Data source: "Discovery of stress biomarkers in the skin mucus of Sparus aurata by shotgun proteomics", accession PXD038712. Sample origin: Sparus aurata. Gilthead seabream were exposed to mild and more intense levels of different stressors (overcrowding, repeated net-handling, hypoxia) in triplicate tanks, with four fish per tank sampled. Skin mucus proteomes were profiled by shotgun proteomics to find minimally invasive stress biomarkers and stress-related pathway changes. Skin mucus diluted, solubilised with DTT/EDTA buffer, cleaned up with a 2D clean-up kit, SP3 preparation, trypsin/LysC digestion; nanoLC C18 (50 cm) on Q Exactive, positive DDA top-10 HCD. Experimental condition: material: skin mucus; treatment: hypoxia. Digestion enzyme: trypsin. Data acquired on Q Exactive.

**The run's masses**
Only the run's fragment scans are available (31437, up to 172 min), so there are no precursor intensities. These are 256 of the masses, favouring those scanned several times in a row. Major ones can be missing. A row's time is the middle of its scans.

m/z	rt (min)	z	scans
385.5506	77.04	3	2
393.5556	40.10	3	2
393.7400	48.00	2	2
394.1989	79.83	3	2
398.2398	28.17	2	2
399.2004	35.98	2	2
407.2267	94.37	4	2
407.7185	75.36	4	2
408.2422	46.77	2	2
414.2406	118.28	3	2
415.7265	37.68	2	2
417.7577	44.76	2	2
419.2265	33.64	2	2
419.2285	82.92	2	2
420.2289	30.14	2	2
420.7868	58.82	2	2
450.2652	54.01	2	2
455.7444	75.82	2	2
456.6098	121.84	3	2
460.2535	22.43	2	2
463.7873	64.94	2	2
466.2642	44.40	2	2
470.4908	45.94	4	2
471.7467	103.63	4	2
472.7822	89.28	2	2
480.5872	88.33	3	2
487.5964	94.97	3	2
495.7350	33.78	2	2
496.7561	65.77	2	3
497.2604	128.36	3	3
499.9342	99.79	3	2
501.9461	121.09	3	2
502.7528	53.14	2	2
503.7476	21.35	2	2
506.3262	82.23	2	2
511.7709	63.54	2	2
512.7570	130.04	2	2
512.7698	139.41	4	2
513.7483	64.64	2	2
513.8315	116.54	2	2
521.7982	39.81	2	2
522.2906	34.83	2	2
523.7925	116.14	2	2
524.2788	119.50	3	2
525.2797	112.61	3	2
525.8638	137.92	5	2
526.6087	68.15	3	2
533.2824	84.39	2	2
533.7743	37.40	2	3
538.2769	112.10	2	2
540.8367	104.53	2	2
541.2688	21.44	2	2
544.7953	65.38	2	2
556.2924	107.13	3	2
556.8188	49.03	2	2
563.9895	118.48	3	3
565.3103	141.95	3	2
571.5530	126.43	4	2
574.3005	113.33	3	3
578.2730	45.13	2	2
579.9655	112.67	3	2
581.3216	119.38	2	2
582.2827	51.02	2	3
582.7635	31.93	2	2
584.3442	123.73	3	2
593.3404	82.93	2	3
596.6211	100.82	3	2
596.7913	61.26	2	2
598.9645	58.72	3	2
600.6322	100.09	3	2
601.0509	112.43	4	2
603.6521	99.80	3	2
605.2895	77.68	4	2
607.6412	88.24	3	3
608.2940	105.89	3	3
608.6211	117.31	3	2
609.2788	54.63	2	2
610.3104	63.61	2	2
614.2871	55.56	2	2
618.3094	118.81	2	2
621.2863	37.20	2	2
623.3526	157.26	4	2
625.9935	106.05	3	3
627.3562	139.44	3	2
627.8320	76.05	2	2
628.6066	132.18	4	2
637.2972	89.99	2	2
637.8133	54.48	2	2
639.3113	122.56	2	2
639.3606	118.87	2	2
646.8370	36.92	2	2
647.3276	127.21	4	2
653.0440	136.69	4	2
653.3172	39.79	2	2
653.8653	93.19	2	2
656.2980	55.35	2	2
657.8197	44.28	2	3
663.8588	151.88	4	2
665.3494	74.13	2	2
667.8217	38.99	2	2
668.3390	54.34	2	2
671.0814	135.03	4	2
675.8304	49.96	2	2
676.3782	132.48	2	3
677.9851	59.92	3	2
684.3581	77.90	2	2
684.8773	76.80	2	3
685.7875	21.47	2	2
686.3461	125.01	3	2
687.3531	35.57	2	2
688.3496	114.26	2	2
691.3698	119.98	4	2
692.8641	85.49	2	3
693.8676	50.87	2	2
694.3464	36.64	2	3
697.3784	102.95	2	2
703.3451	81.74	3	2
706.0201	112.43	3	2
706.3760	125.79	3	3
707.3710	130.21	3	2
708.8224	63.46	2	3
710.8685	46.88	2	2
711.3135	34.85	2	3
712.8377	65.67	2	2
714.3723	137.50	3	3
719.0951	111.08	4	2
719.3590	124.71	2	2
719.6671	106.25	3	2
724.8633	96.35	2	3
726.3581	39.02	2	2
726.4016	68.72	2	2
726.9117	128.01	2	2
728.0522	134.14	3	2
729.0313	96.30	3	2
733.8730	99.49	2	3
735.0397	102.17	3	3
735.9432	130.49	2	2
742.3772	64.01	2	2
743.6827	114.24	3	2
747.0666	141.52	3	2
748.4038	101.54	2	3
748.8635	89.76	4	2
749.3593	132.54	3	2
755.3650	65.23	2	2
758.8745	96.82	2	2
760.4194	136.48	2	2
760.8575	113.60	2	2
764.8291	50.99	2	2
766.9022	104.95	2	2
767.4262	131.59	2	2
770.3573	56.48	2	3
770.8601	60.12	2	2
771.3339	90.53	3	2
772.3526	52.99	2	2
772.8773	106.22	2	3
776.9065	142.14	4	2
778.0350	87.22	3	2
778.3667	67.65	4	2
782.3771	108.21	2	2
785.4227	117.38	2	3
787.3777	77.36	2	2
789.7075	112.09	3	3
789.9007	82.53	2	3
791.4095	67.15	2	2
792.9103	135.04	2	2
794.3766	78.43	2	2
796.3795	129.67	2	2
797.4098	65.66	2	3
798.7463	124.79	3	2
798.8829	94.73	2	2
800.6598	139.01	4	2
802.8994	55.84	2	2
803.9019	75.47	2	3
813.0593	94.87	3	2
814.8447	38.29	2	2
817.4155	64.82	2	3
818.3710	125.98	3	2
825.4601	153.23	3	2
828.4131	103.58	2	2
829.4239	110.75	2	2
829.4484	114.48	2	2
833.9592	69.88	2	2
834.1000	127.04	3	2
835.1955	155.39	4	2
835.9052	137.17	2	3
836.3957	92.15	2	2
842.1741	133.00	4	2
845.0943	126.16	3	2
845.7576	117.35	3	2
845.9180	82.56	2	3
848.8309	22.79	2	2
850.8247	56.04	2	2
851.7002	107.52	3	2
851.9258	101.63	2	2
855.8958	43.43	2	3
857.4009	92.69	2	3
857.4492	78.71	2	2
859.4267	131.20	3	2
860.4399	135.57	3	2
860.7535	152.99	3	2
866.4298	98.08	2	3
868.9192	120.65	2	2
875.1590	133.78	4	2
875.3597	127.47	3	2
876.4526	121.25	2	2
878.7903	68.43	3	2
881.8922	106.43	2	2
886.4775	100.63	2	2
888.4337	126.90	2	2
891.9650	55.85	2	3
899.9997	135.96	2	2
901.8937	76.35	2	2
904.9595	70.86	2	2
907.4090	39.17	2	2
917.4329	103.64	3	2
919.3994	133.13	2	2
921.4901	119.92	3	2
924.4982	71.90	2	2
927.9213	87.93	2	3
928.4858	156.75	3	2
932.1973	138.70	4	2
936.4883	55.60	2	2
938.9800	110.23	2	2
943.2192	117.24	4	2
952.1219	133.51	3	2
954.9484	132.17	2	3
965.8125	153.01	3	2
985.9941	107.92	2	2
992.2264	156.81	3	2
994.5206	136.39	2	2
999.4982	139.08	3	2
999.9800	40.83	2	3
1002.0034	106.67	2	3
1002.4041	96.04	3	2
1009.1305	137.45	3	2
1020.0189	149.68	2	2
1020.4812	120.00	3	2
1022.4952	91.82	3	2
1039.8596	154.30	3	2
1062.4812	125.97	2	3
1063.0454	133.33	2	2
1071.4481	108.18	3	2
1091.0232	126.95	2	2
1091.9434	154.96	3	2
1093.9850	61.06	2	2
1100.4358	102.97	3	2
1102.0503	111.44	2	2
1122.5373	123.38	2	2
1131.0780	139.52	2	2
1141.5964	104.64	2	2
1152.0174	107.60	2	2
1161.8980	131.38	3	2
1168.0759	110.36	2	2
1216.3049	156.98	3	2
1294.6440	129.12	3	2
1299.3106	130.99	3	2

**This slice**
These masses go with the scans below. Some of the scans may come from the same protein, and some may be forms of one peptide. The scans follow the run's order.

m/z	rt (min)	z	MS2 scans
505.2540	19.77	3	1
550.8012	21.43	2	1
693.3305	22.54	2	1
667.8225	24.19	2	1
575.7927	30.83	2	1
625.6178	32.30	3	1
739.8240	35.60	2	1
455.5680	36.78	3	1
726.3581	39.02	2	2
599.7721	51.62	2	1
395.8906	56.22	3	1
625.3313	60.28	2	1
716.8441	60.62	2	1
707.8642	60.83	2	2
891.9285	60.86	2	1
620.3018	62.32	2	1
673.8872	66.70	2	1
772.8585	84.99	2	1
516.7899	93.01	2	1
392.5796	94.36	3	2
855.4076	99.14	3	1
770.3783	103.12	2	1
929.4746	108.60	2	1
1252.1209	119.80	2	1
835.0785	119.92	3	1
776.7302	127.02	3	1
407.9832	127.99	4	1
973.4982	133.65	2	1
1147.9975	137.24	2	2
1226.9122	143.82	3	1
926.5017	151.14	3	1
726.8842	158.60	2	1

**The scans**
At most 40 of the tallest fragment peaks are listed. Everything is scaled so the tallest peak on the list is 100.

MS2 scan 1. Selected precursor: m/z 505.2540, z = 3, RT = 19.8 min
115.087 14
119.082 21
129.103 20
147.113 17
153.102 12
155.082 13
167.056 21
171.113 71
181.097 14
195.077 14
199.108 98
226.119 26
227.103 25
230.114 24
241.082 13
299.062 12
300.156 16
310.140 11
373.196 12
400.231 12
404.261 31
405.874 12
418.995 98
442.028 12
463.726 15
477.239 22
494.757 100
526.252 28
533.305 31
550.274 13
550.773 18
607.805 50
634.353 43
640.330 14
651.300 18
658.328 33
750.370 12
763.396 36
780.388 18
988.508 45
Peak labels: y1 +K = 147.113, y3 +TR = 404.261, y4 +E = 533.305, y5 +T = 634.353, y6 +E = 763.396, y8 +PQ = 988.508, y8++ = 494.757, y10++ +PE = 607.805, y11++ +T = 658.328, b2 +TP = 199.108, b3 +T = 300.156, b5 +PE = 526.252, y1-H2O = 129.103, y6-H2O++ = 373.196, y9-H2O++ = 550.274, b2-H2O = 181.097, a2 = 171.113, internal PQ = 226.119, internal PE = 227.103, y9-H2O++ M+1 = 550.773
Putative peptide: TPTPEPQETETRK
ID confidence: very high, 99%
From: Nuclear receptor-binding protein 2 (NRBP2, A0A671XZI4)

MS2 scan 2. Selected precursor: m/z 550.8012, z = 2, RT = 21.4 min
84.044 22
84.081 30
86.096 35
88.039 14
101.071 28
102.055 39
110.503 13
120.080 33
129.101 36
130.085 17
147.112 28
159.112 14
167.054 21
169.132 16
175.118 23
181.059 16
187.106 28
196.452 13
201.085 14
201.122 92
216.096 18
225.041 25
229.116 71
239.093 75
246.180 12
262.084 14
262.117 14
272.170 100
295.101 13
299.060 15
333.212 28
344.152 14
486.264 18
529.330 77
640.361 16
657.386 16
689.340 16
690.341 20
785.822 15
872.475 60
Peak labels: y1 +K = 147.112, y2 +V = 246.180, y3 +S = 333.212, y5 +PV = 529.330, y6 +Q = 657.386, y8 +SQ = 872.475, b2 +VE = 229.116, y1-H2O = 129.101, y1-NH3 = 130.085, y6-NH3 = 640.361, a2 = 201.122, internal SQQ = 344.152, Imm-E-H2O = 84.044, Imm-K-NH3 = 84.081, Imm-Q = 101.071, Imm-E = 102.055
Putative peptide: VESQQPVSVK
ID confidence: very high, 99%
From: Probable serine/threonine-protein kinase kinX (zgc:66433, A0A671Y4C1)

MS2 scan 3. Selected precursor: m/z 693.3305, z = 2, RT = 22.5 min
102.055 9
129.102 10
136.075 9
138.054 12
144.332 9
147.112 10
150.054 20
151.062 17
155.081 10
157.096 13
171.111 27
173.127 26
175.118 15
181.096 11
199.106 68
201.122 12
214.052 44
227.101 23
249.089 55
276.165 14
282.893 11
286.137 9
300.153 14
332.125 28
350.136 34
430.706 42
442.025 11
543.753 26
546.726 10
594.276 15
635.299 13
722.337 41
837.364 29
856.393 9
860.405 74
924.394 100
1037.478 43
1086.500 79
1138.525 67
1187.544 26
Against scan 1, this peptide measures about 128.09 Da lighter. Recurring here: that scan's b2 and b3. Moved by the same mass, divided by the ion's charge: scan 1's y3 to 276.165 (y2 here), y6 to 635.299 (y5 here), y8 to 860.405 (y7 here), y8++ to 430.706 (y7++ here), y10++ to 543.753 (y9++ here).
Peak labels: y1 +R = 175.118, y2 +T = 276.165, y5 +ETE = 635.299, y7 +PQ = 860.405, y7++ = 430.706, y9 +PE = 1086.500, y9++ = 543.753, y10 +T = 1187.544, y10++ = 594.276, b2 +TP = 199.106, b3 +T = 300.153, b2-H2O = 181.096, a2 = 171.111, Imm-E = 102.055
Putative peptide: TPTPEPQETETR
ID confidence: very high, 99%
From: Nuclear receptor-binding protein 2 (NRBP2, A0A671XZI4)
Likely co-fragmented peptide: TM[Oxidation]TLSDSTNTGSR (2+), giving b2 = 249.089, b3 = 350.136, y7 = 722.337, y8 = 837.364, y9 = 924.394, y10 = 1037.478, y11 = 1138.525

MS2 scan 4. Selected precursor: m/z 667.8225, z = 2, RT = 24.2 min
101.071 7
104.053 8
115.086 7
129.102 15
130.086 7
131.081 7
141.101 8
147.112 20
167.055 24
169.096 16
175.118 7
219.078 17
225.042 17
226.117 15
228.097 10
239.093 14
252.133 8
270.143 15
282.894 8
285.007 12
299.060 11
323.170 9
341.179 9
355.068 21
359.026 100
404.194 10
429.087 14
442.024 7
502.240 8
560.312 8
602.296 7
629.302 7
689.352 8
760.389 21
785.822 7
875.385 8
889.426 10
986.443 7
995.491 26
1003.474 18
Peak labels: y1 +K = 147.112, y4 +EQR = 560.312, y5 +E = 689.352, y6 +A = 760.389, y7 +E = 889.426, y8 +N = 1003.474, y8++ = 502.240, y10++ +SI = 602.296, b2 +MS = 219.078, y1-H2O = 129.102, y1-NH3 = 130.086, y8-NH3 = 986.443, Imm-Q = 101.071, Imm-M = 104.053
Putative peptide: MSINEAEEQRK
ID confidence: very high, 99%
From: Desmoplakin b (LOC115591463, A0A671W820)

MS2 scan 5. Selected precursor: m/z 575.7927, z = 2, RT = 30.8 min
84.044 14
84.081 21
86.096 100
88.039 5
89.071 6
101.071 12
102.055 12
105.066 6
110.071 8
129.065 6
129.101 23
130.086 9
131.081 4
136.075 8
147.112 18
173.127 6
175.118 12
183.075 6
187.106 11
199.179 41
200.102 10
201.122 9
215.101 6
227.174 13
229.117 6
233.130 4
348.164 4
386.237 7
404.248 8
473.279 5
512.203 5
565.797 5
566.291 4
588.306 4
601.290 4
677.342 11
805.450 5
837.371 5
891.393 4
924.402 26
Peak labels: y1 +K = 147.112, y4 +GTV = 404.248, y7 +SAD = 677.342, y8 +C[Carbamidomethyl] = 837.371, y9 +S = 924.402, b2 +LL = 227.174, y1-H2O = 129.101, y1-NH3 = 130.086, y4-H2O = 386.237, a2 = 199.179, internal LS-CO = 173.127, internal LS = 201.122, Imm-K-NH3 = 84.081, Imm-L/I = 86.096, Imm-D = 88.039
Putative peptide: LLSC[Carbamidomethyl]SADGTVK
ID confidence: very high, 99%
From: Striatin-3 (STRN3, A0A671UCZ8)

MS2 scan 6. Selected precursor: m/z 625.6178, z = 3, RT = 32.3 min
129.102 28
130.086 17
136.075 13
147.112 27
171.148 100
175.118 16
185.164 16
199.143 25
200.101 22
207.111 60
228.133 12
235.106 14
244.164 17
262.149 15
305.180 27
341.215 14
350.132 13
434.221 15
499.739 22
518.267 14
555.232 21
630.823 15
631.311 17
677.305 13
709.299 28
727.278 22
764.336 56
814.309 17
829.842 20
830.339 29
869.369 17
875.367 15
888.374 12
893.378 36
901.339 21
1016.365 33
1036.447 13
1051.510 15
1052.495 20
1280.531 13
Peak labels: y1 +K = 147.112, y3 +GT = 305.180, y4 +E = 434.221, y6 +NE = 677.305, y7 +S = 764.336, y8 +E = 893.378, y11 +C[Carbamidomethyl]NL = 1280.531, y12++ +H = 709.299, y15++ +VQM = 888.374, b2 +VV = 199.143, b7 = 869.369, y1-H2O = 129.102, y1-NH3 = 130.086, y8-H2O = 875.367, y14-H2O++ = 829.842, y14-NH3++ = 830.339, a2 = 171.148, internal VQ = 228.133
Putative peptide: VVQMHC[Carbamidomethyl]NLESNEEGTK
ID confidence: very high, 99%
From: Nuclear receptor-binding protein 2 (NRBP2, A0A671XZI4)

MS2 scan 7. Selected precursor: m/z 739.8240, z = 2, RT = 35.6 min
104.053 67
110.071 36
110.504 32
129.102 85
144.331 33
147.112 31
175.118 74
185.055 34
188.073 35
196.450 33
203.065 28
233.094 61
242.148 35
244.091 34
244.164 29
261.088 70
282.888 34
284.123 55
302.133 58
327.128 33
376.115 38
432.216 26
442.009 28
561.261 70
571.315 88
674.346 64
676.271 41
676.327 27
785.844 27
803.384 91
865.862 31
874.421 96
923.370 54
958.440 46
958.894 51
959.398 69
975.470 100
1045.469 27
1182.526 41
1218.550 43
Peak labels: y1 +R = 175.118, y3 +QE = 432.216, y4 +E = 561.261, y5 +I = 674.346, y6 +E = 803.384, y7 +A = 874.421, y8 +T = 975.470, y10 +DQ = 1218.550, b2 +ME = 261.088, b3 +D = 376.115, y8-NH3 = 958.440, a2 = 233.094, internal DQ = 244.091, internal TAE-H2O = 284.123, internal TAE = 302.133, Imm-M = 104.053
Putative peptide: MEDQTAEIEQER
ID confidence: very high, 99%
From: AIG1-type G domain-containing protein (A0A671UBE0)

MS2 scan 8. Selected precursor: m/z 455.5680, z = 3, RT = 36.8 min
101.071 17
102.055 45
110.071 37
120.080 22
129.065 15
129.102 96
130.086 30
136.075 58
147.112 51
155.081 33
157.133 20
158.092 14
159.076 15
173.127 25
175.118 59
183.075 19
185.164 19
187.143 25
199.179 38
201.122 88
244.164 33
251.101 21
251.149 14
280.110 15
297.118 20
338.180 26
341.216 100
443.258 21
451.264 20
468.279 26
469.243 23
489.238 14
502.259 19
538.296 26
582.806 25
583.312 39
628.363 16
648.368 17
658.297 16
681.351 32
Peak labels: y1 +R = 175.118, y2 +Y = 338.180, y3 +L = 451.264, y4 +S = 538.296, y7++ +RNE = 469.243, y9++ +NL = 582.806, y1-NH3 = 158.092, b2-H2O = 183.075, b3-H2O = 297.118, a1 = 102.055, Imm-Y = 136.075
Putative peptide: EANLRNESLYR
ID confidence: very high, 99%
From: Desmoplakin b (LOC115591463, A0A671W820)

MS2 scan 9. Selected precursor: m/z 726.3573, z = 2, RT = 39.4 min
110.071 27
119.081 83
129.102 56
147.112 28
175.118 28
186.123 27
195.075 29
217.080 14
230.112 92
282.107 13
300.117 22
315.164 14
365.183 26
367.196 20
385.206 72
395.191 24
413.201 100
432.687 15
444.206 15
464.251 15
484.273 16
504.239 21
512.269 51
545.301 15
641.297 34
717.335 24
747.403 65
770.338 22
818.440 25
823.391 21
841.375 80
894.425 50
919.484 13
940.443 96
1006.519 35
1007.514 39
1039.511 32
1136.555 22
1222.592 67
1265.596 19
Peak labels: y1 +K = 147.112, y3 +SM = 365.183, y4 +V = 464.251, y7 +PSV = 747.403, y8 +A = 818.440, y9 +T = 919.484, y10 +S = 1006.519, y12 +SE = 1222.592, b2 +TQ = 230.112, y1-H2O = 129.102, b3-NH3 = 300.117, y10 M+1 = 1007.514
Putative peptide: TQSESTAPSVVSMK
ID confidence: very high, 99%
From: NACHT, LRR and PYD domains-containing protein 5-like (LOC115590254, A0A671TP04)

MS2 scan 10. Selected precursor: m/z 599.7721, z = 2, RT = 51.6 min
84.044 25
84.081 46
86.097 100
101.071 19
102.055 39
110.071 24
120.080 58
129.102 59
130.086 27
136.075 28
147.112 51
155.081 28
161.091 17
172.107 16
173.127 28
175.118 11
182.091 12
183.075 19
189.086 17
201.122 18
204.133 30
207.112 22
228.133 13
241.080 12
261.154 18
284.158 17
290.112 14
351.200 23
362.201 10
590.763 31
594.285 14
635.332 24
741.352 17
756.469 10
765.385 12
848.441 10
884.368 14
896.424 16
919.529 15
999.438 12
Peak labels: y1 +K = 147.112, y2 +G = 204.133, y3 +F = 351.200, y5 +NE = 594.285, y6 +F = 741.352, y8 +EE = 999.438, y1-H2O = 129.102, y1-NH3 = 130.086, b2-H2O = 182.091, b2-NH3 = 183.075, a1 = 101.071, a2 = 172.107, precursor-H2O++ = 590.763, Imm-E-H2O = 84.044, Imm-K-NH3 = 84.081, Imm-E = 102.055, Imm-F = 120.080
Putative peptide: QAEEFNEFGK
ID confidence: very high, 99%
From: AIG1-type G domain-containing protein (A0A671UBE0)

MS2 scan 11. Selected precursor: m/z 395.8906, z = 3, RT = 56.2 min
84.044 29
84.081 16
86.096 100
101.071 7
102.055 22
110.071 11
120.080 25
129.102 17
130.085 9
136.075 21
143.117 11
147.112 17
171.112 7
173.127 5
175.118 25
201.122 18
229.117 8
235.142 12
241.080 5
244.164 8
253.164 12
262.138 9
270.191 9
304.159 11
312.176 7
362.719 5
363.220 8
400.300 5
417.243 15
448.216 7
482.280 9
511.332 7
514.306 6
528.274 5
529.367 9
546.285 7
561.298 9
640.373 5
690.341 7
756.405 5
Peak labels: y1 +R = 175.118, y2 +E = 304.159, y3 +L = 417.243, y4 +E = 546.285, b2 +LR = 270.191, b4 +LQ = 511.332, b5 +E = 640.373, y4-H2O = 528.274, b2-NH3 = 253.164, b5-NH3++ = 312.176, Imm-E-H2O = 84.044, Imm-L/I = 86.096, Imm-Q = 101.071, Imm-E = 102.055
Putative peptide: LRLQEELER
ID confidence: very high, 99%
From: Desmoplakin b (LOC115591463, A0A671W820)

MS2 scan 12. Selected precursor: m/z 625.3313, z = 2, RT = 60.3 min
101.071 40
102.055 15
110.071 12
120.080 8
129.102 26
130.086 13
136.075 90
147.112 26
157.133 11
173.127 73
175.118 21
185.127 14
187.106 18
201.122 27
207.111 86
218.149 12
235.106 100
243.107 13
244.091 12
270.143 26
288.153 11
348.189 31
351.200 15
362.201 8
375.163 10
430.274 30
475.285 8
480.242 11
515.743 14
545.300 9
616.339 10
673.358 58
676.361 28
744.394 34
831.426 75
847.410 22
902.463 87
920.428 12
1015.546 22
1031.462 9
Peak labels: y1 +R = 175.118, y4 +ALA = 430.274, y5 +D = 545.300, y6 +A = 616.339, y7 +G = 673.358, y8 +A = 744.394, y9 +S = 831.426, y10 +A = 902.463, y11 +I = 1015.546, b2 +AY = 235.106, b3 +I = 348.189, a2 = 207.111, internal IA-CO = 157.133, internal IA = 185.127, internal GAD = 244.091, Imm-Y = 136.075
Putative peptide: AYIASAGADALAR
ID confidence: very high, 99%
From: Striatin-3 (STRN3, A0A671UCZ8)

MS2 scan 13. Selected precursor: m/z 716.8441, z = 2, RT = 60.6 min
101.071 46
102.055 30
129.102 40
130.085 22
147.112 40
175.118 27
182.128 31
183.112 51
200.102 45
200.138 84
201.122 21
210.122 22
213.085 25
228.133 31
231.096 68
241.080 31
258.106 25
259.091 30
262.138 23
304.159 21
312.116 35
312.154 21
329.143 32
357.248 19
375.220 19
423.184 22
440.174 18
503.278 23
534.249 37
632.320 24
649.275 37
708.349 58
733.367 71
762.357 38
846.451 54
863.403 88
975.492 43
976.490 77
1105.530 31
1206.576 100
Peak labels: y1 +K = 147.112, y2 +D = 262.138, y3 +L = 375.220, y4 +Q = 503.278, y5 +E = 632.320, y6 +T = 733.367, y7 +L = 846.451, y8 +E = 975.492, b2 +EE = 259.091, y1-H2O = 129.102, y1-NH3 = 130.085, b2-H2O = 241.080, b3-H2O = 312.116, b4-H2O = 440.174, a1 = 102.055, a2 = 231.096, internal EAQ = 329.143, Imm-Q = 101.071
Putative peptide: EEAQELTEQLDK
ID confidence: very high, 99%
From: NOP14 nucleolar protein homolog (yeast) (NOP14, A0A671VRW1)

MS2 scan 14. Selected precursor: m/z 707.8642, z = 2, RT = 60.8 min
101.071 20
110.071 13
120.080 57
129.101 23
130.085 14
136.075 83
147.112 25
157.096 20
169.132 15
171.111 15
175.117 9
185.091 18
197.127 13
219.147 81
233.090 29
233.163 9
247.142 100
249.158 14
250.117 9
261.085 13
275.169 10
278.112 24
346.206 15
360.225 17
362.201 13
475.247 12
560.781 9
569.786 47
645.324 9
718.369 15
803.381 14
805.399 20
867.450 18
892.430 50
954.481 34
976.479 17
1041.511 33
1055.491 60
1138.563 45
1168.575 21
Peak labels: y1 +K = 147.112, y2 +Q = 275.169, y3 +A = 346.206, y4 +E = 475.247, y7 +GSV = 718.369, y8 +S = 805.399, y9 +S = 892.430, y10 +Y = 1055.491, y11 +I = 1168.575, b2 +VF = 247.142, b3 +I = 360.225, y1-H2O = 129.101, y1-NH3 = 130.085, a2 = 219.147, Imm-Q = 101.071, Imm-F = 120.080, Imm-Y = 136.075
Putative peptide: VFIYSSGSVEAQK
ID confidence: very high, 99%
From: Enolase-phosphatase E1 (ENOPH1, A0A671WKJ3)

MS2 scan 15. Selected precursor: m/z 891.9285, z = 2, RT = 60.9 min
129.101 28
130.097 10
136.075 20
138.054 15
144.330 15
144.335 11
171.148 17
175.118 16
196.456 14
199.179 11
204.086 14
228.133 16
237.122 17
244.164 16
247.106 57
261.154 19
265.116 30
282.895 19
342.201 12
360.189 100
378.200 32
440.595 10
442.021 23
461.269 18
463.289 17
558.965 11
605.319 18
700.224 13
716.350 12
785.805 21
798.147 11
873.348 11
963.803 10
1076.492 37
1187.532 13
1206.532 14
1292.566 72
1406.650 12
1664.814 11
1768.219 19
Peak labels: y2 +NK = 261.154, y4 +SL = 461.269, y6 +GS = 605.319, y11 = 1076.492, y13 +SE = 1292.566, b2 +YT = 265.116, b3 +L = 378.200, y1-H2O = 129.101, y7-NH3 = 716.350, y12-H2O = 1187.532, b2-H2O = 247.106, b3-H2O = 360.189, a2 = 237.122, internal LN = 228.133, Imm-Y = 136.075
Putative peptide: YTLISEGNGDQGSSLNK
ID confidence: high, 90%
From: NACHT, LRR and PYD domains-containing protein 5-like (LOC115590254, A0A671TP04)

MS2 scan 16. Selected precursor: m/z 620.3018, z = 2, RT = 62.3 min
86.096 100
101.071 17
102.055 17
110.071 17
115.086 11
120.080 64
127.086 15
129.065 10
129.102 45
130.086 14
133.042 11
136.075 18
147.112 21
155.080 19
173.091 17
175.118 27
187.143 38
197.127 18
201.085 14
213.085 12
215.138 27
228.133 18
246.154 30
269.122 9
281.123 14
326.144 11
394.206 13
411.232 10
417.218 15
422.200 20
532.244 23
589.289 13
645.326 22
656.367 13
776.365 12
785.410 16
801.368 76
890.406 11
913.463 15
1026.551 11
Peak labels: y1 +R = 175.118, y2 +A = 246.154, y5 +IDD = 589.289, y7 +PD = 801.368, b2 +GP = 155.080, b4 +GN = 326.144, b5-NH3 = 422.200, a2 = 127.086, internal PGN = 269.122, Imm-L/I = 86.096
Putative peptide: GPGNLPDIDDAR
ID confidence: very high, 99%
From: AP-2 complex subunit alpha (AP2A2, A0A671U2W7)
Likely co-fragmented peptide: EAFNMIDQNR (2+), giving b2 = 201.085, y3 = 417.218, y4 = 532.244, y5 = 645.326, y6 = 776.365, y7 = 890.406

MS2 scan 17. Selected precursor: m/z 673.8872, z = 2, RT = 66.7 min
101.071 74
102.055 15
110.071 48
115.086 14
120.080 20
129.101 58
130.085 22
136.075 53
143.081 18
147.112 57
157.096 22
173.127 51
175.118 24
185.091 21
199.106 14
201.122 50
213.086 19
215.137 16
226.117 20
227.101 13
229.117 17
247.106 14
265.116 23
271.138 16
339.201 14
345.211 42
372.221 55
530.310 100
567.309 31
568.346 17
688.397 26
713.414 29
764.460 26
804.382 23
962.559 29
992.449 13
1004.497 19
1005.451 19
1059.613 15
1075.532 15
Peak labels: y1 +K = 147.112, y3 +PQ = 372.221, y5 +PV = 568.346, y7 +PV = 764.460, y9 +PT = 962.559, y10 +P = 1059.613, y10++ = 530.310, b2 +SL = 201.122, y1-H2O = 129.101, y1-NH3 = 130.085, a2 = 173.127, Imm-Q = 101.071
Putative peptide: SLSPPTPVPVPQK
ID confidence: very high, 99%
From: Probable serine/threonine-protein kinase kinX (zgc:66433, A0A671Y4C1)

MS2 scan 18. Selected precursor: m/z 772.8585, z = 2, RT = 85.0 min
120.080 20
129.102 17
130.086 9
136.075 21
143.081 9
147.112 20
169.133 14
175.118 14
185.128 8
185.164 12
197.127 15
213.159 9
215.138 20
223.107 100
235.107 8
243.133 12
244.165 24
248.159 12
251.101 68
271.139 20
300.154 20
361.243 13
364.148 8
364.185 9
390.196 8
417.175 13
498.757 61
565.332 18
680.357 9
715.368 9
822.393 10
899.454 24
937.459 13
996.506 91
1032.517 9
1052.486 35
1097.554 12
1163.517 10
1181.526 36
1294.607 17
Peak labels: y1 +K = 147.112, y2 +T = 248.159, y3 +L = 361.243, y5 +GF = 565.332, y6 +D = 680.357, y8 +EQ = 937.459, y9 +D = 1052.486, y10 +E = 1181.526, y11 +I = 1294.607, b2 +SY = 251.101, b3 +I = 364.185, y1-H2O = 129.102, y1-NH3 = 130.086, y10-H2O = 1163.517, a2 = 223.107, internal LT-H2O = 197.127, internal LT = 215.138, internal IE = 243.133, Imm-F = 120.080, Imm-Y = 136.075
Putative peptide: SYIEDEQDGFLTK
ID confidence: very high, 99%
From: AIG1-type G domain-containing protein (A0A671UBE0)

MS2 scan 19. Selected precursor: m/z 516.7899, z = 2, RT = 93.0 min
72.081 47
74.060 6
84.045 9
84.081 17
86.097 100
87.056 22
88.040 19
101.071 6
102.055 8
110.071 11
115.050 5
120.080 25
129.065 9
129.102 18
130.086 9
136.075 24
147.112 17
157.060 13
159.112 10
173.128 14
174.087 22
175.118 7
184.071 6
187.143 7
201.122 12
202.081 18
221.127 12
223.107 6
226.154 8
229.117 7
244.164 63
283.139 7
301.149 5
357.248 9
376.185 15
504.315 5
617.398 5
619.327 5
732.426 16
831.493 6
Peak labels: y1 +K = 147.112, y2 +P = 244.164, y3 +L = 357.248, y4 +F = 504.315, y5 +L = 617.398, y6 +D = 732.426, y7 +V = 831.493, b2 +NS = 202.081, b3 +V = 301.149, y1-H2O = 129.102, y1-NH3 = 130.086, y2-H2O = 226.154, b2-H2O = 184.071, b3-H2O = 283.139, a1 = 87.056, a2 = 174.087, internal DL-CO = 201.122, internal DL = 229.117, internal DLF = 376.185, Imm-V = 72.081, Imm-K-NH3 = 84.081, Imm-L/I = 86.097, Imm-D = 88.040, Imm-F = 120.080
Putative peptide: NSVDLFLPK
ID confidence: very high, 99%
From: Serpin peptidase inhibitor, clade A (alpha-1 antiproteinase, antitrypsin), member 1 (SERPINA4, A0A671VHN9)

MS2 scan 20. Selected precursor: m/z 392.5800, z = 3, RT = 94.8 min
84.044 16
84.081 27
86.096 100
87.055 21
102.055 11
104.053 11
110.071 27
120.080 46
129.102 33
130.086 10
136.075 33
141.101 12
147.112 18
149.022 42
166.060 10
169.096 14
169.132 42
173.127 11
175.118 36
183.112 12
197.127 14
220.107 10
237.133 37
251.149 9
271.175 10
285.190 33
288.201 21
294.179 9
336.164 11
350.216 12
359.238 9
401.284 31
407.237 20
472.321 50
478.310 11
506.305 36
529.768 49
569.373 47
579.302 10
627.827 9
Peak labels: y1 +R = 175.118, y2 +L = 288.201, y3 +I = 401.284, y4 +A = 472.321, y5 +P = 569.373, y5++ = 285.190, b2 +VH = 237.133, b3 +L = 350.216, b4 +G = 407.237, b5 +V = 506.305, y2-NH3 = 271.175, a5 = 478.310, internal PA-CO = 141.101, internal PA = 169.096, internal HL = 251.149, Imm-L/I = 86.096, Imm-H = 110.071
Putative peptide: VHLGVTPAILR
ID confidence: very high, 99%
From: Tripeptidyl-peptidase 1 (TPP1, A0A671XNG4)

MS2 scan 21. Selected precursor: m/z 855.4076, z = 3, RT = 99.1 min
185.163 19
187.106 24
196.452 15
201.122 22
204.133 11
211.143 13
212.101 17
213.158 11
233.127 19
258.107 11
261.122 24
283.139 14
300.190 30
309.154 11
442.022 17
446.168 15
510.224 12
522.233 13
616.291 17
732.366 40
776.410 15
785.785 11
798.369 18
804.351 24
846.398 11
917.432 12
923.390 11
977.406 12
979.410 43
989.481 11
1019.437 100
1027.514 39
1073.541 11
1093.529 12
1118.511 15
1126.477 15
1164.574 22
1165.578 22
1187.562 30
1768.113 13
Peak labels: y9 = 1019.437, y9++ = 510.224, y10 +V = 1118.511, b2 +SV = 187.106, b3 +L = 300.190, b10 = 1093.529, internal PNA = 283.139
Putative peptide: SVLVC[Carbamidomethyl]TGVYNPNAAVPSDANDC[Carbamidomethyl]IK
ID confidence: low, 60%
Other possibilities: something unlisted [low, 40%]
From: Haloacid dehalogenase-like hydrolase domain-containing 5 (LOC115584497, A0A671W056), if the peptide is right

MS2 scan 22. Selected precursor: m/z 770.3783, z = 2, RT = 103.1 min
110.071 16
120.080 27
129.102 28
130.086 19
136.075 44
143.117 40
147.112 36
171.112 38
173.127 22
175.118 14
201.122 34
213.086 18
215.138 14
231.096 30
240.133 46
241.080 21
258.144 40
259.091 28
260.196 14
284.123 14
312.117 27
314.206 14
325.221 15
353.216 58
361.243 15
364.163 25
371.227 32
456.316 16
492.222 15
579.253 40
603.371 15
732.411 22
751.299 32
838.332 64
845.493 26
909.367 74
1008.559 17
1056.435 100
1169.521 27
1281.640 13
Peak labels: y1 +K = 147.112, y3 +GC[Carbamidomethyl] = 364.163, y5 +GA = 492.222, y6 +S = 579.253, y8 +GD = 751.299, y9 +S = 838.332, y10 +A = 909.367, y11 +F = 1056.435, y12 +L = 1169.521, b2 +GI = 171.112, b3 +S = 258.144, b4 +L = 371.227, y1-H2O = 129.102, y1-NH3 = 130.086, b3-H2O = 240.133, b4-H2O = 353.216, a2 = 143.117, internal IS-CO = 173.127, internal IS = 201.122, internal ISL = 314.206, Imm-F = 120.080
Putative peptide: GISLLFASGDSGAGC[Carbamidomethyl]K
ID confidence: very high, 99%
From: Tripeptidyl-peptidase 1 (TPP1, A0A671XNG4)

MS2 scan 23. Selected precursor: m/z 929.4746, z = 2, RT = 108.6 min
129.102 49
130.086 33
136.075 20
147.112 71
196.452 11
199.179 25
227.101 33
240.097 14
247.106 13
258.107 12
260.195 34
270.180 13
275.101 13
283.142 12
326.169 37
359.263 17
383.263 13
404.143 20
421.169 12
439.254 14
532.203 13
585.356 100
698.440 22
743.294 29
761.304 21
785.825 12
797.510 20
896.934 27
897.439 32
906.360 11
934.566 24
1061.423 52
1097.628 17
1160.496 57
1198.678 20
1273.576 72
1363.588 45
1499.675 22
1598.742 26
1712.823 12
Peak labels: y1 +K = 147.112, y2 +I = 260.195, y3 +V = 359.263, y5 +PE = 585.356, y6 +I = 698.440, y7 +V = 797.510, y8 +H = 934.566, y9 +Y = 1097.628, y10 +T = 1198.678, b2 +[Gln->pyro-Glu]-QY = 275.101, b3 +E = 404.143, b4 +Q = 532.203, b6 +QT = 761.304, b8 +YH = 1061.423, b9 +V = 1160.496, b10 +I = 1273.576, b12 +PE = 1499.675, b13 +V = 1598.742, y1-H2O = 129.102, y1-NH3 = 130.086, b6-H2O = 743.294, b7-H2O = 906.360, a2 = 247.106, internal PE = 227.101, internal EQ-H2O = 240.097, internal EQ = 258.107, internal PEV = 326.169, internal YEQ = 421.169, internal VIPE = 439.254, Imm-Y = 136.075
Putative peptide: [Gln->pyro-Glu]-QYEQQTYHVIPEVIK
ID confidence: very high, 99%
From: Eukaryotic translation initiation factor 3 subunit L (EIF3L, A0A671XP63)

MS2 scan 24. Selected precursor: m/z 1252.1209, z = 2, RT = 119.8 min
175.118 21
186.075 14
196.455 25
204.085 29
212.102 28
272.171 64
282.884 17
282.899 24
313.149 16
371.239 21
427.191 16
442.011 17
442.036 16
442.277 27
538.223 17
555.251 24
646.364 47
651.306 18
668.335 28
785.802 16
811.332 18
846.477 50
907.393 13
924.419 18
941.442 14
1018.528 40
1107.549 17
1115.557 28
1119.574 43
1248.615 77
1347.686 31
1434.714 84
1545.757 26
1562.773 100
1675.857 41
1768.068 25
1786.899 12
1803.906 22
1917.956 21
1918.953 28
Peak labels: y1 +R = 175.118, y2 +P = 272.171, y3 +V = 371.239, y4 +A = 442.277, y6 +GF = 646.364, y8 +TV = 846.477, y10 +GD = 1018.528, y11 +T = 1119.574, y12 +E = 1248.615, y13 +V = 1347.686, y14 +S = 1434.714, y15 +Q = 1562.773, y16 +I = 1675.857, y17 +Q = 1803.906, y18 +N = 1917.956, y21++ +PNT = 1115.557, b8 = 941.442, y15-NH3 = 1545.757, y17-NH3 = 1786.899, b7-NH3 = 811.332, b8-NH3 = 924.419, internal PN = 212.102, internal PNT = 313.149, internal PNTN = 427.191, internal PNTNQ = 555.251, internal PNTNQI = 668.335, y18 M+1 = 1918.953
Putative peptide: WSPNTNQIQSVETGDTVGFAVPR
ID confidence: high, 90%
From: Regucalcin (RGN, A0A671YSJ5)

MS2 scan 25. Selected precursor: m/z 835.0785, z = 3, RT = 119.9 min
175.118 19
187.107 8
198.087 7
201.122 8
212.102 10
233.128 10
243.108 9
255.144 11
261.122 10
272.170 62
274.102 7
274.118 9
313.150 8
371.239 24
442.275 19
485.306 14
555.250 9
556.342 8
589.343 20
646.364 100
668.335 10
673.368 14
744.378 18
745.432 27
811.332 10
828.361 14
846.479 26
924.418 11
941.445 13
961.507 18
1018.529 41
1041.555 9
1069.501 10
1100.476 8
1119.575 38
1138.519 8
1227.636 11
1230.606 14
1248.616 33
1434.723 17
Same neutral mass as scan 24, at another charge and at about the same time. Recurring here: scan 24's y3, y4, y6, y8, y10, y11, y12 and y14.
Peak labels: y1 +R = 175.118, y2 +P = 272.170, y3 +V = 371.239, y4 +A = 442.275, y5 +F = 589.343, y6 +G = 646.364, y7 +V = 745.432, y8 +T = 846.479, y9 +D = 961.507, y10 +G = 1018.529, y11 +T = 1119.575, y12 +E = 1248.616, y14 +SV = 1434.723, b2 +WS = 274.118, b7 = 828.361, b8 +I = 941.445, b9 +Q = 1069.501, y2-NH3 = 255.144, y12-H2O = 1230.606, b7-NH3 = 811.332, b8-NH3 = 924.418, b10-H2O = 1138.519, internal SV = 187.107, internal TV = 201.122, internal PN = 212.102, internal NQ = 243.108, internal TGD = 274.102, internal PNT = 313.150, internal PNTNQ = 555.250, internal PNTNQI = 668.335
Putative peptide: WSPNTNQIQSVETGDTVGFAVPR
ID confidence: very high, 99%
From: Regucalcin (RGN, A0A671YSJ5)

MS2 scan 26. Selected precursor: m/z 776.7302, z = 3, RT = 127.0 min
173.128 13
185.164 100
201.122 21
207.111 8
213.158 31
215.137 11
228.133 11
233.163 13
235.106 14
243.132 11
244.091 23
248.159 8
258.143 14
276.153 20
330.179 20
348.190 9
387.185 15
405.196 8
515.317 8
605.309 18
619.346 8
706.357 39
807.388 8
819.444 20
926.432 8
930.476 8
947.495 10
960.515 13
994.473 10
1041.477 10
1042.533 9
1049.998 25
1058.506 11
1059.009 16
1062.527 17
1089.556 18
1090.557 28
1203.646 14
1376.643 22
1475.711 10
Peak labels: y2 +EK = 276.153, y3 +E = 405.196, y5 +SL = 605.309, y6 +T = 706.357, y7 +L = 819.444, y8 +Q = 947.495, y9 +D = 1062.527, y12 +DAQ = 1376.643, y13 +V = 1475.711, y17++ = 994.473, y18++ +Q = 1058.506, b2 +LV = 213.158, y2-H2O = 258.143, y3-H2O = 387.185, y8-NH3 = 930.476, y18-NH3++ = 1049.998, a2 = 185.164, internal SL-CO = 173.128, internal SL = 201.122, internal LT = 215.137, internal VQ = 228.133, internal LE = 243.132, internal QD = 244.091, y18++ M+1 = 1059.009
Putative peptide: LVQDFLHVDAQDQLTSLEEK
ID confidence: very high, 99%
From: DNA (cytosine-5)-methyltransferase (DNMT1, A0A671WWL9)

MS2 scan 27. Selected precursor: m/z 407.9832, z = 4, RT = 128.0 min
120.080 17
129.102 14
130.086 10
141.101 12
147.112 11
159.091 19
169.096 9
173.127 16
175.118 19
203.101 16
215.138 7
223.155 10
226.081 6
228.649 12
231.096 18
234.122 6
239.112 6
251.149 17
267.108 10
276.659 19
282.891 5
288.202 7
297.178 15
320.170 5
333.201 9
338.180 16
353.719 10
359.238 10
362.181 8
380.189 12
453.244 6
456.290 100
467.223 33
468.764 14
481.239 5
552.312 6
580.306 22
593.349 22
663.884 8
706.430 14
Peak labels: y1 +R = 175.118, y2 +L = 288.202, y3 +A = 359.238, y4 +P = 456.290, y4++ = 228.649, y5 +H = 593.349, y5++ = 297.178, y6 +L = 706.430, y6++ = 353.719, y8++ +TE = 468.764, b3 +SLH = 338.180, b4 +E = 467.223, b5 +L = 580.306, b3-H2O = 320.170, a2 = 173.127, a5 = 552.312, internal PA-CO = 141.101, internal PA = 169.096, internal TE-CO = 203.101, internal LT = 215.138, internal LH-CO = 223.155, internal TE = 231.096, internal HE-CO = 239.112, internal LH = 251.149, internal HE = 267.108, internal LHE-H2O = 362.181, internal LHE = 380.189, internal TELH = 481.239
Putative peptide: SLHELLTELHPALR
ID confidence: very high, 99%
From: NACHT, LRR and PYD domains-containing protein 5-like (LOC115590254, A0A671TP04)

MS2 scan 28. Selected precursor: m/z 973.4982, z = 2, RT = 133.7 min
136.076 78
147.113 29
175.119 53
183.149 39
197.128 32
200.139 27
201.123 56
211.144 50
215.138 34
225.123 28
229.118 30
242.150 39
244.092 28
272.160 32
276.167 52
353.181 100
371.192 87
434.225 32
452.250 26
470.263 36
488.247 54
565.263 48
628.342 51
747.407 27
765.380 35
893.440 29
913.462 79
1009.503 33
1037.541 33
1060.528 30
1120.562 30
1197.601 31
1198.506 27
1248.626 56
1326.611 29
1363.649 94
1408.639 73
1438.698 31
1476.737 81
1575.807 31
Peak labels: y1 +K = 147.113, y4 +ASE = 434.225, y5 +M = 565.263, y7 +SI = 765.380, y8 +Q = 893.440, y10 +NI = 1120.562, y12 +GA = 1248.626, y13 +D = 1363.649, y14 +L = 1476.737, y15 +V = 1575.807, b3 +ELQ = 371.192, b4 +V = 470.263, b2-H2O = 225.123, b3-H2O = 353.181, b4-H2O = 452.250, a2 = 215.138, internal SI = 201.123, internal LD = 229.118, internal LQ = 242.150, internal DGA = 244.092
Putative peptide: ELQVLDGANIQSIMASEK
ID confidence: very high, 99%
From: Exocyst complex component 1 (EXOC1, A0A671TT04)

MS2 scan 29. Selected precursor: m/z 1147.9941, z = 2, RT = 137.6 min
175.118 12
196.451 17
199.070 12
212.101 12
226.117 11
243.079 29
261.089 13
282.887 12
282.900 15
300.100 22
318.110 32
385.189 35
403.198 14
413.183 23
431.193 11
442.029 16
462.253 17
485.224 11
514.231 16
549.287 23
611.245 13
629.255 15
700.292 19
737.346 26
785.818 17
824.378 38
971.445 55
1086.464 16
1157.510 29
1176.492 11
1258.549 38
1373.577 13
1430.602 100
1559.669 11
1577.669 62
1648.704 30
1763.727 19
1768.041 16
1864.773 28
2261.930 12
Peak labels: y4 = 462.253, y5 +S = 549.287, y7 +GM = 737.346, y8 +S = 824.378, y9 +F = 971.445, y10 +D = 1086.464, y11 +A = 1157.510, y12 +T = 1258.549, y13 +D = 1373.577, y14 +G = 1430.602, y15 +F = 1577.669, y16 +A = 1648.704, y17 +D = 1763.727, y18 +T = 1864.773, b2 +EM = 261.089, b3 +G = 318.110, b4 +I = 431.193, y15-H2O = 1559.669, b2-H2O = 243.079, b3-H2O = 300.100, b4-H2O = 413.183, b5-H2O = 514.231, b6-H2O = 629.255, b7-H2O = 700.292, a4 = 403.198
Putative peptide: EMGITDAFGDTADFSGMSSEVK
ID confidence: very high, 99%
From: Serpin peptidase inhibitor, clade A (alpha-1 antiproteinase, antitrypsin), member 1 (SERPINA4, A0A671VHN9)

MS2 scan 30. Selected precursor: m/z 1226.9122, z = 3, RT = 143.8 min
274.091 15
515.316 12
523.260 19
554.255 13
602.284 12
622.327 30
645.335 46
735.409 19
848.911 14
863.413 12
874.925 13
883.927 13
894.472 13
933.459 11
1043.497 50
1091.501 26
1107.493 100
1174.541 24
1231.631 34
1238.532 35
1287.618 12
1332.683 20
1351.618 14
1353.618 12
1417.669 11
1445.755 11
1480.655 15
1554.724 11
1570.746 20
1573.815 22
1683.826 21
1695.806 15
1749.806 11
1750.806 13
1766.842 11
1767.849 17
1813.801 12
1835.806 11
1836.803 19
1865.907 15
Peak labels: y5 = 645.335, y7 +SM = 863.413, y9 +PM[Oxidation] = 1107.493, y9++ = 554.255, y10 +M = 1238.532, y11 +I = 1351.618, y12 +E = 1480.655, y15 +TTM = 1813.801, b5 = 523.260, b6 +V = 622.327, b7 +L = 735.409, b17 = 1695.806, b18 +A = 1766.842, b18++ = 883.927, b19 +V = 1865.907, b19++ = 933.459, y9-CH4SO = 1043.497, y10-CH4SO = 1174.541, y11-CH4SO = 1287.618, b18-NH3 = 1749.806, b18-H2O++ = 874.925, b18-NH3 M+1 = 1750.806, b18 M+1 = 1767.849
Putative peptide: VSHQAVLSVDETGTEAAAVTTMEIMPM[Oxidation]SMPEIMR
ID confidence: moderate, 80%
Other possibilities: VSHQAVLSVDETGTEAAAVTTMEIMPMSM[Oxidation]PEIMR [very low, 5%]
The fragments leave the site open.
From: Serpin peptidase inhibitor, clade A (alpha-1 antiproteinase, antitrypsin), member 1 (SERPINA4, A0A671VHN9)

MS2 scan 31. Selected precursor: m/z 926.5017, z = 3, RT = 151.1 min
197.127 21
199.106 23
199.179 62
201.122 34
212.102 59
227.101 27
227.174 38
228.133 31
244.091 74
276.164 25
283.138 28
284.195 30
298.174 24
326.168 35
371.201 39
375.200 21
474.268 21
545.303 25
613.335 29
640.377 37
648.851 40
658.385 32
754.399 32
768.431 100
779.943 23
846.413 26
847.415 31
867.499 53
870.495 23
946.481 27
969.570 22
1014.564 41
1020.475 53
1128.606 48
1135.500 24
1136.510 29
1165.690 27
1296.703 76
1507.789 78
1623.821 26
Peak labels: y3 +HSK = 371.201, y6 +GVI = 640.377, y8 +GA = 768.431, y9 +V = 867.499, y10 +F = 1014.564, y11 +N = 1128.606, y13 +PA = 1296.703, y13++ = 648.851, y15 +PN = 1507.789, y15++ = 754.399, b2 +IL = 227.174, b3 +G = 284.195, b7 = 658.385, a2 = 199.179, internal PN = 212.102, internal GVA = 228.133, internal NPA = 283.138, internal LGFG = 375.200
Putative peptide: ILGFGVALLDGVDPNPANFVGAGVIHSK
ID confidence: high, 90%
From: AP-2 complex subunit alpha (AP2A2, A0A671U2W7)

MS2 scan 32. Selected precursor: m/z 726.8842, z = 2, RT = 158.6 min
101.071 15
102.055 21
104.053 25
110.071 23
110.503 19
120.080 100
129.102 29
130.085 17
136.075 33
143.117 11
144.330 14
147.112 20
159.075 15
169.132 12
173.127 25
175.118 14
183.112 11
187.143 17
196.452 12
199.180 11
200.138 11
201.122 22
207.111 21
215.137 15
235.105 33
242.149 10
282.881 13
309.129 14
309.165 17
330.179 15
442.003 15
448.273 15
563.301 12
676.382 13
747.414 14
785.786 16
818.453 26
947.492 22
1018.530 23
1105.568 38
Peak labels: y1 +K = 147.112, y4 +STL = 448.273, y5 +D = 563.301, y6 +L = 676.382, y7 +A = 747.414, y8 +A = 818.453, y9 +E = 947.492, y10 +A = 1018.530, y11 +S = 1105.568, b2 +FS = 235.105, y1-H2O = 129.102, y1-NH3 = 130.085, b3-H2O = 330.179, a2 = 207.111, internal SA = 159.075, internal SI-CO = 173.127, internal SI-H2O = 183.112, internal TL-CO = 187.143, internal SI = 201.122, internal TL = 215.137, Imm-E = 102.055, Imm-F = 120.080
Putative peptide: FSISAEAALDSTLK
ID confidence: very high, 99%
From: Serpin peptidase inhibitor, clade A (alpha-1 antiproteinase, antitrypsin), member 1 (SERPINA4, A0A671VHN9)

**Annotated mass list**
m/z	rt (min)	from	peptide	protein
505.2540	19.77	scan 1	TPTPEPQETETRK	NRBP2
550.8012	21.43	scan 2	VESQQPVSVK	Probable serine/threonine-protein kinase kinX (A0A671Y4C1)
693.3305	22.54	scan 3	TPTPEPQETETR	NRBP2
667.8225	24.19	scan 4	MSINEAEEQRK	Desmoplakin b (A0A671W820)
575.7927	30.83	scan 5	LLSC[Carbamidomethyl]SADGTVK	STRN3
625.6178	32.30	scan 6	VVQMHC[Carbamidomethyl]NLESNEEGTK	NRBP2
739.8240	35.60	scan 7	MEDQTAEIEQER	AIG1-type G domain-containing protein (A0A671UBE0)
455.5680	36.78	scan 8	EANLRNESLYR	Desmoplakin b (A0A671W820)
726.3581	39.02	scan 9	TQSESTAPSVVSMK	NACHT, LRR and PYD domains-containing protein 5-like (A0A671TP04)
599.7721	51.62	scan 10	QAEEFNEFGK	AIG1-type G domain-containing protein (A0A671UBE0)
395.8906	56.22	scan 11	LRLQEELER	Desmoplakin b (A0A671W820)
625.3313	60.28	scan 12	AYIASAGADALAR	STRN3
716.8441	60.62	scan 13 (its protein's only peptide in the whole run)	EEAQELTEQLDK	NOP14 (rests on one peptide)
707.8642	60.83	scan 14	VFIYSSGSVEAQK	ENOPH1
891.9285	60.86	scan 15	YTLISEGNGDQGSSLNK	NACHT, LRR and PYD domains-containing protein 5-like (A0A671TP04)
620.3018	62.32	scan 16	GPGNLPDIDDAR	AP2A2
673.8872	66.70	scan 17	SLSPPTPVPVPQK	Probable serine/threonine-protein kinase kinX (A0A671Y4C1)
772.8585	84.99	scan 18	SYIEDEQDGFLTK	AIG1-type G domain-containing protein (A0A671UBE0)
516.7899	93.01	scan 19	NSVDLFLPK	SERPINA4
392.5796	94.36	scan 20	VHLGVTPAILR	TPP1
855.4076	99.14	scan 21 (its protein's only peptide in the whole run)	SVLVC[Carbamidomethyl]TGVYNPNAAVPSDANDC[Carbamidomethyl]IK (uncertain)	Haloacid dehalogenase-like hydrolase domain-containing 5 (A0A671W056), if the peptide is right (rests on one peptide)
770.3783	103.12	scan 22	GISLLFASGDSGAGC[Carbamidomethyl]K	TPP1
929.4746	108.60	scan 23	[Gln->pyro-Glu]-QYEQQTYHVIPEVIK	EIF3L
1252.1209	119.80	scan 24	WSPNTNQIQSVETGDTVGFAVPR	RGN
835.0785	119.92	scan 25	WSPNTNQIQSVETGDTVGFAVPR	RGN
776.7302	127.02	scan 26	LVQDFLHVDAQDQLTSLEEK	DNMT1
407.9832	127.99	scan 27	SLHELLTELHPALR	NACHT, LRR and PYD domains-containing protein 5-like (A0A671TP04)
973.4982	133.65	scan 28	ELQVLDGANIQSIMASEK	EXOC1
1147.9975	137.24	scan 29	EMGITDAFGDTADFSGMSSEVK	SERPINA4
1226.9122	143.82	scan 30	VSHQAVLSVDETGTEAAAVTTMEIMPM[Oxidation]SMPEIMR (site uncertain)	SERPINA4
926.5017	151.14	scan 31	ILGFGVALLDGVDPNPANFVGAGVIHSK	AP2A2
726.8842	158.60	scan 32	FSISAEAALDSTLK	SERPINA4

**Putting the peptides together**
- Scans 1, 3 and 6: 3 peptides of Nuclear receptor-binding protein 2 (NRBP2, A0A671XZI4). These scans cover residues 407-435 of its 505 residues.
- Scans 2 and 17: 2 peptides of Probable serine/threonine-protein kinase kinX (zgc:66433, A0A671Y4C1). These scans cover residues 1094-1103 and 1270-1282 of its 1359 residues.
- Scans 4, 8 and 11: 3 peptides of Desmoplakin b (LOC115591463, A0A671W820). These scans cover residues 1100-1110, 1320-1328 and 1363-1373 of its 2365 residues.
- Scans 5 and 12: 2 peptides of Striatin-3 (STRN3, A0A671UCZ8). These scans cover residues 567-577 and 747-759 of its 762 residues.
- Scans 7, 10 and 18: 3 peptides of AIG1-type G domain-containing protein (A0A671UBE0). These scans cover residues 627-639, 730-741 and 910-919 of its 998 residues.
- Scans 9, 15 and 27: 3 peptides of NACHT, LRR and PYD domains-containing protein 5-like (LOC115590254, A0A671TP04). These scans cover residues 85-98, 154-170 and 275-288 of its 1038 residues.
- Scans 16 and 31: 2 peptides of AP-2 complex subunit alpha (AP2A2, A0A671U2W7). These scans cover residues 621-632 and 887-914 of its 958 residues.
- Scans 19, 29, 30 and 32: 4 peptides of Serpin peptidase inhibitor, clade A (alpha-1 antiproteinase, antitrypsin), member 1 (SERPINA4, A0A671VHN9). These scans cover residues 328-372 and 378-411 of its 440 residues.
- Scans 20 and 22: 2 peptides of Tripeptidyl-peptidase 1 (TPP1, A0A671XNG4). These scans cover residues 205-215 and 359-374 of its 573 residues.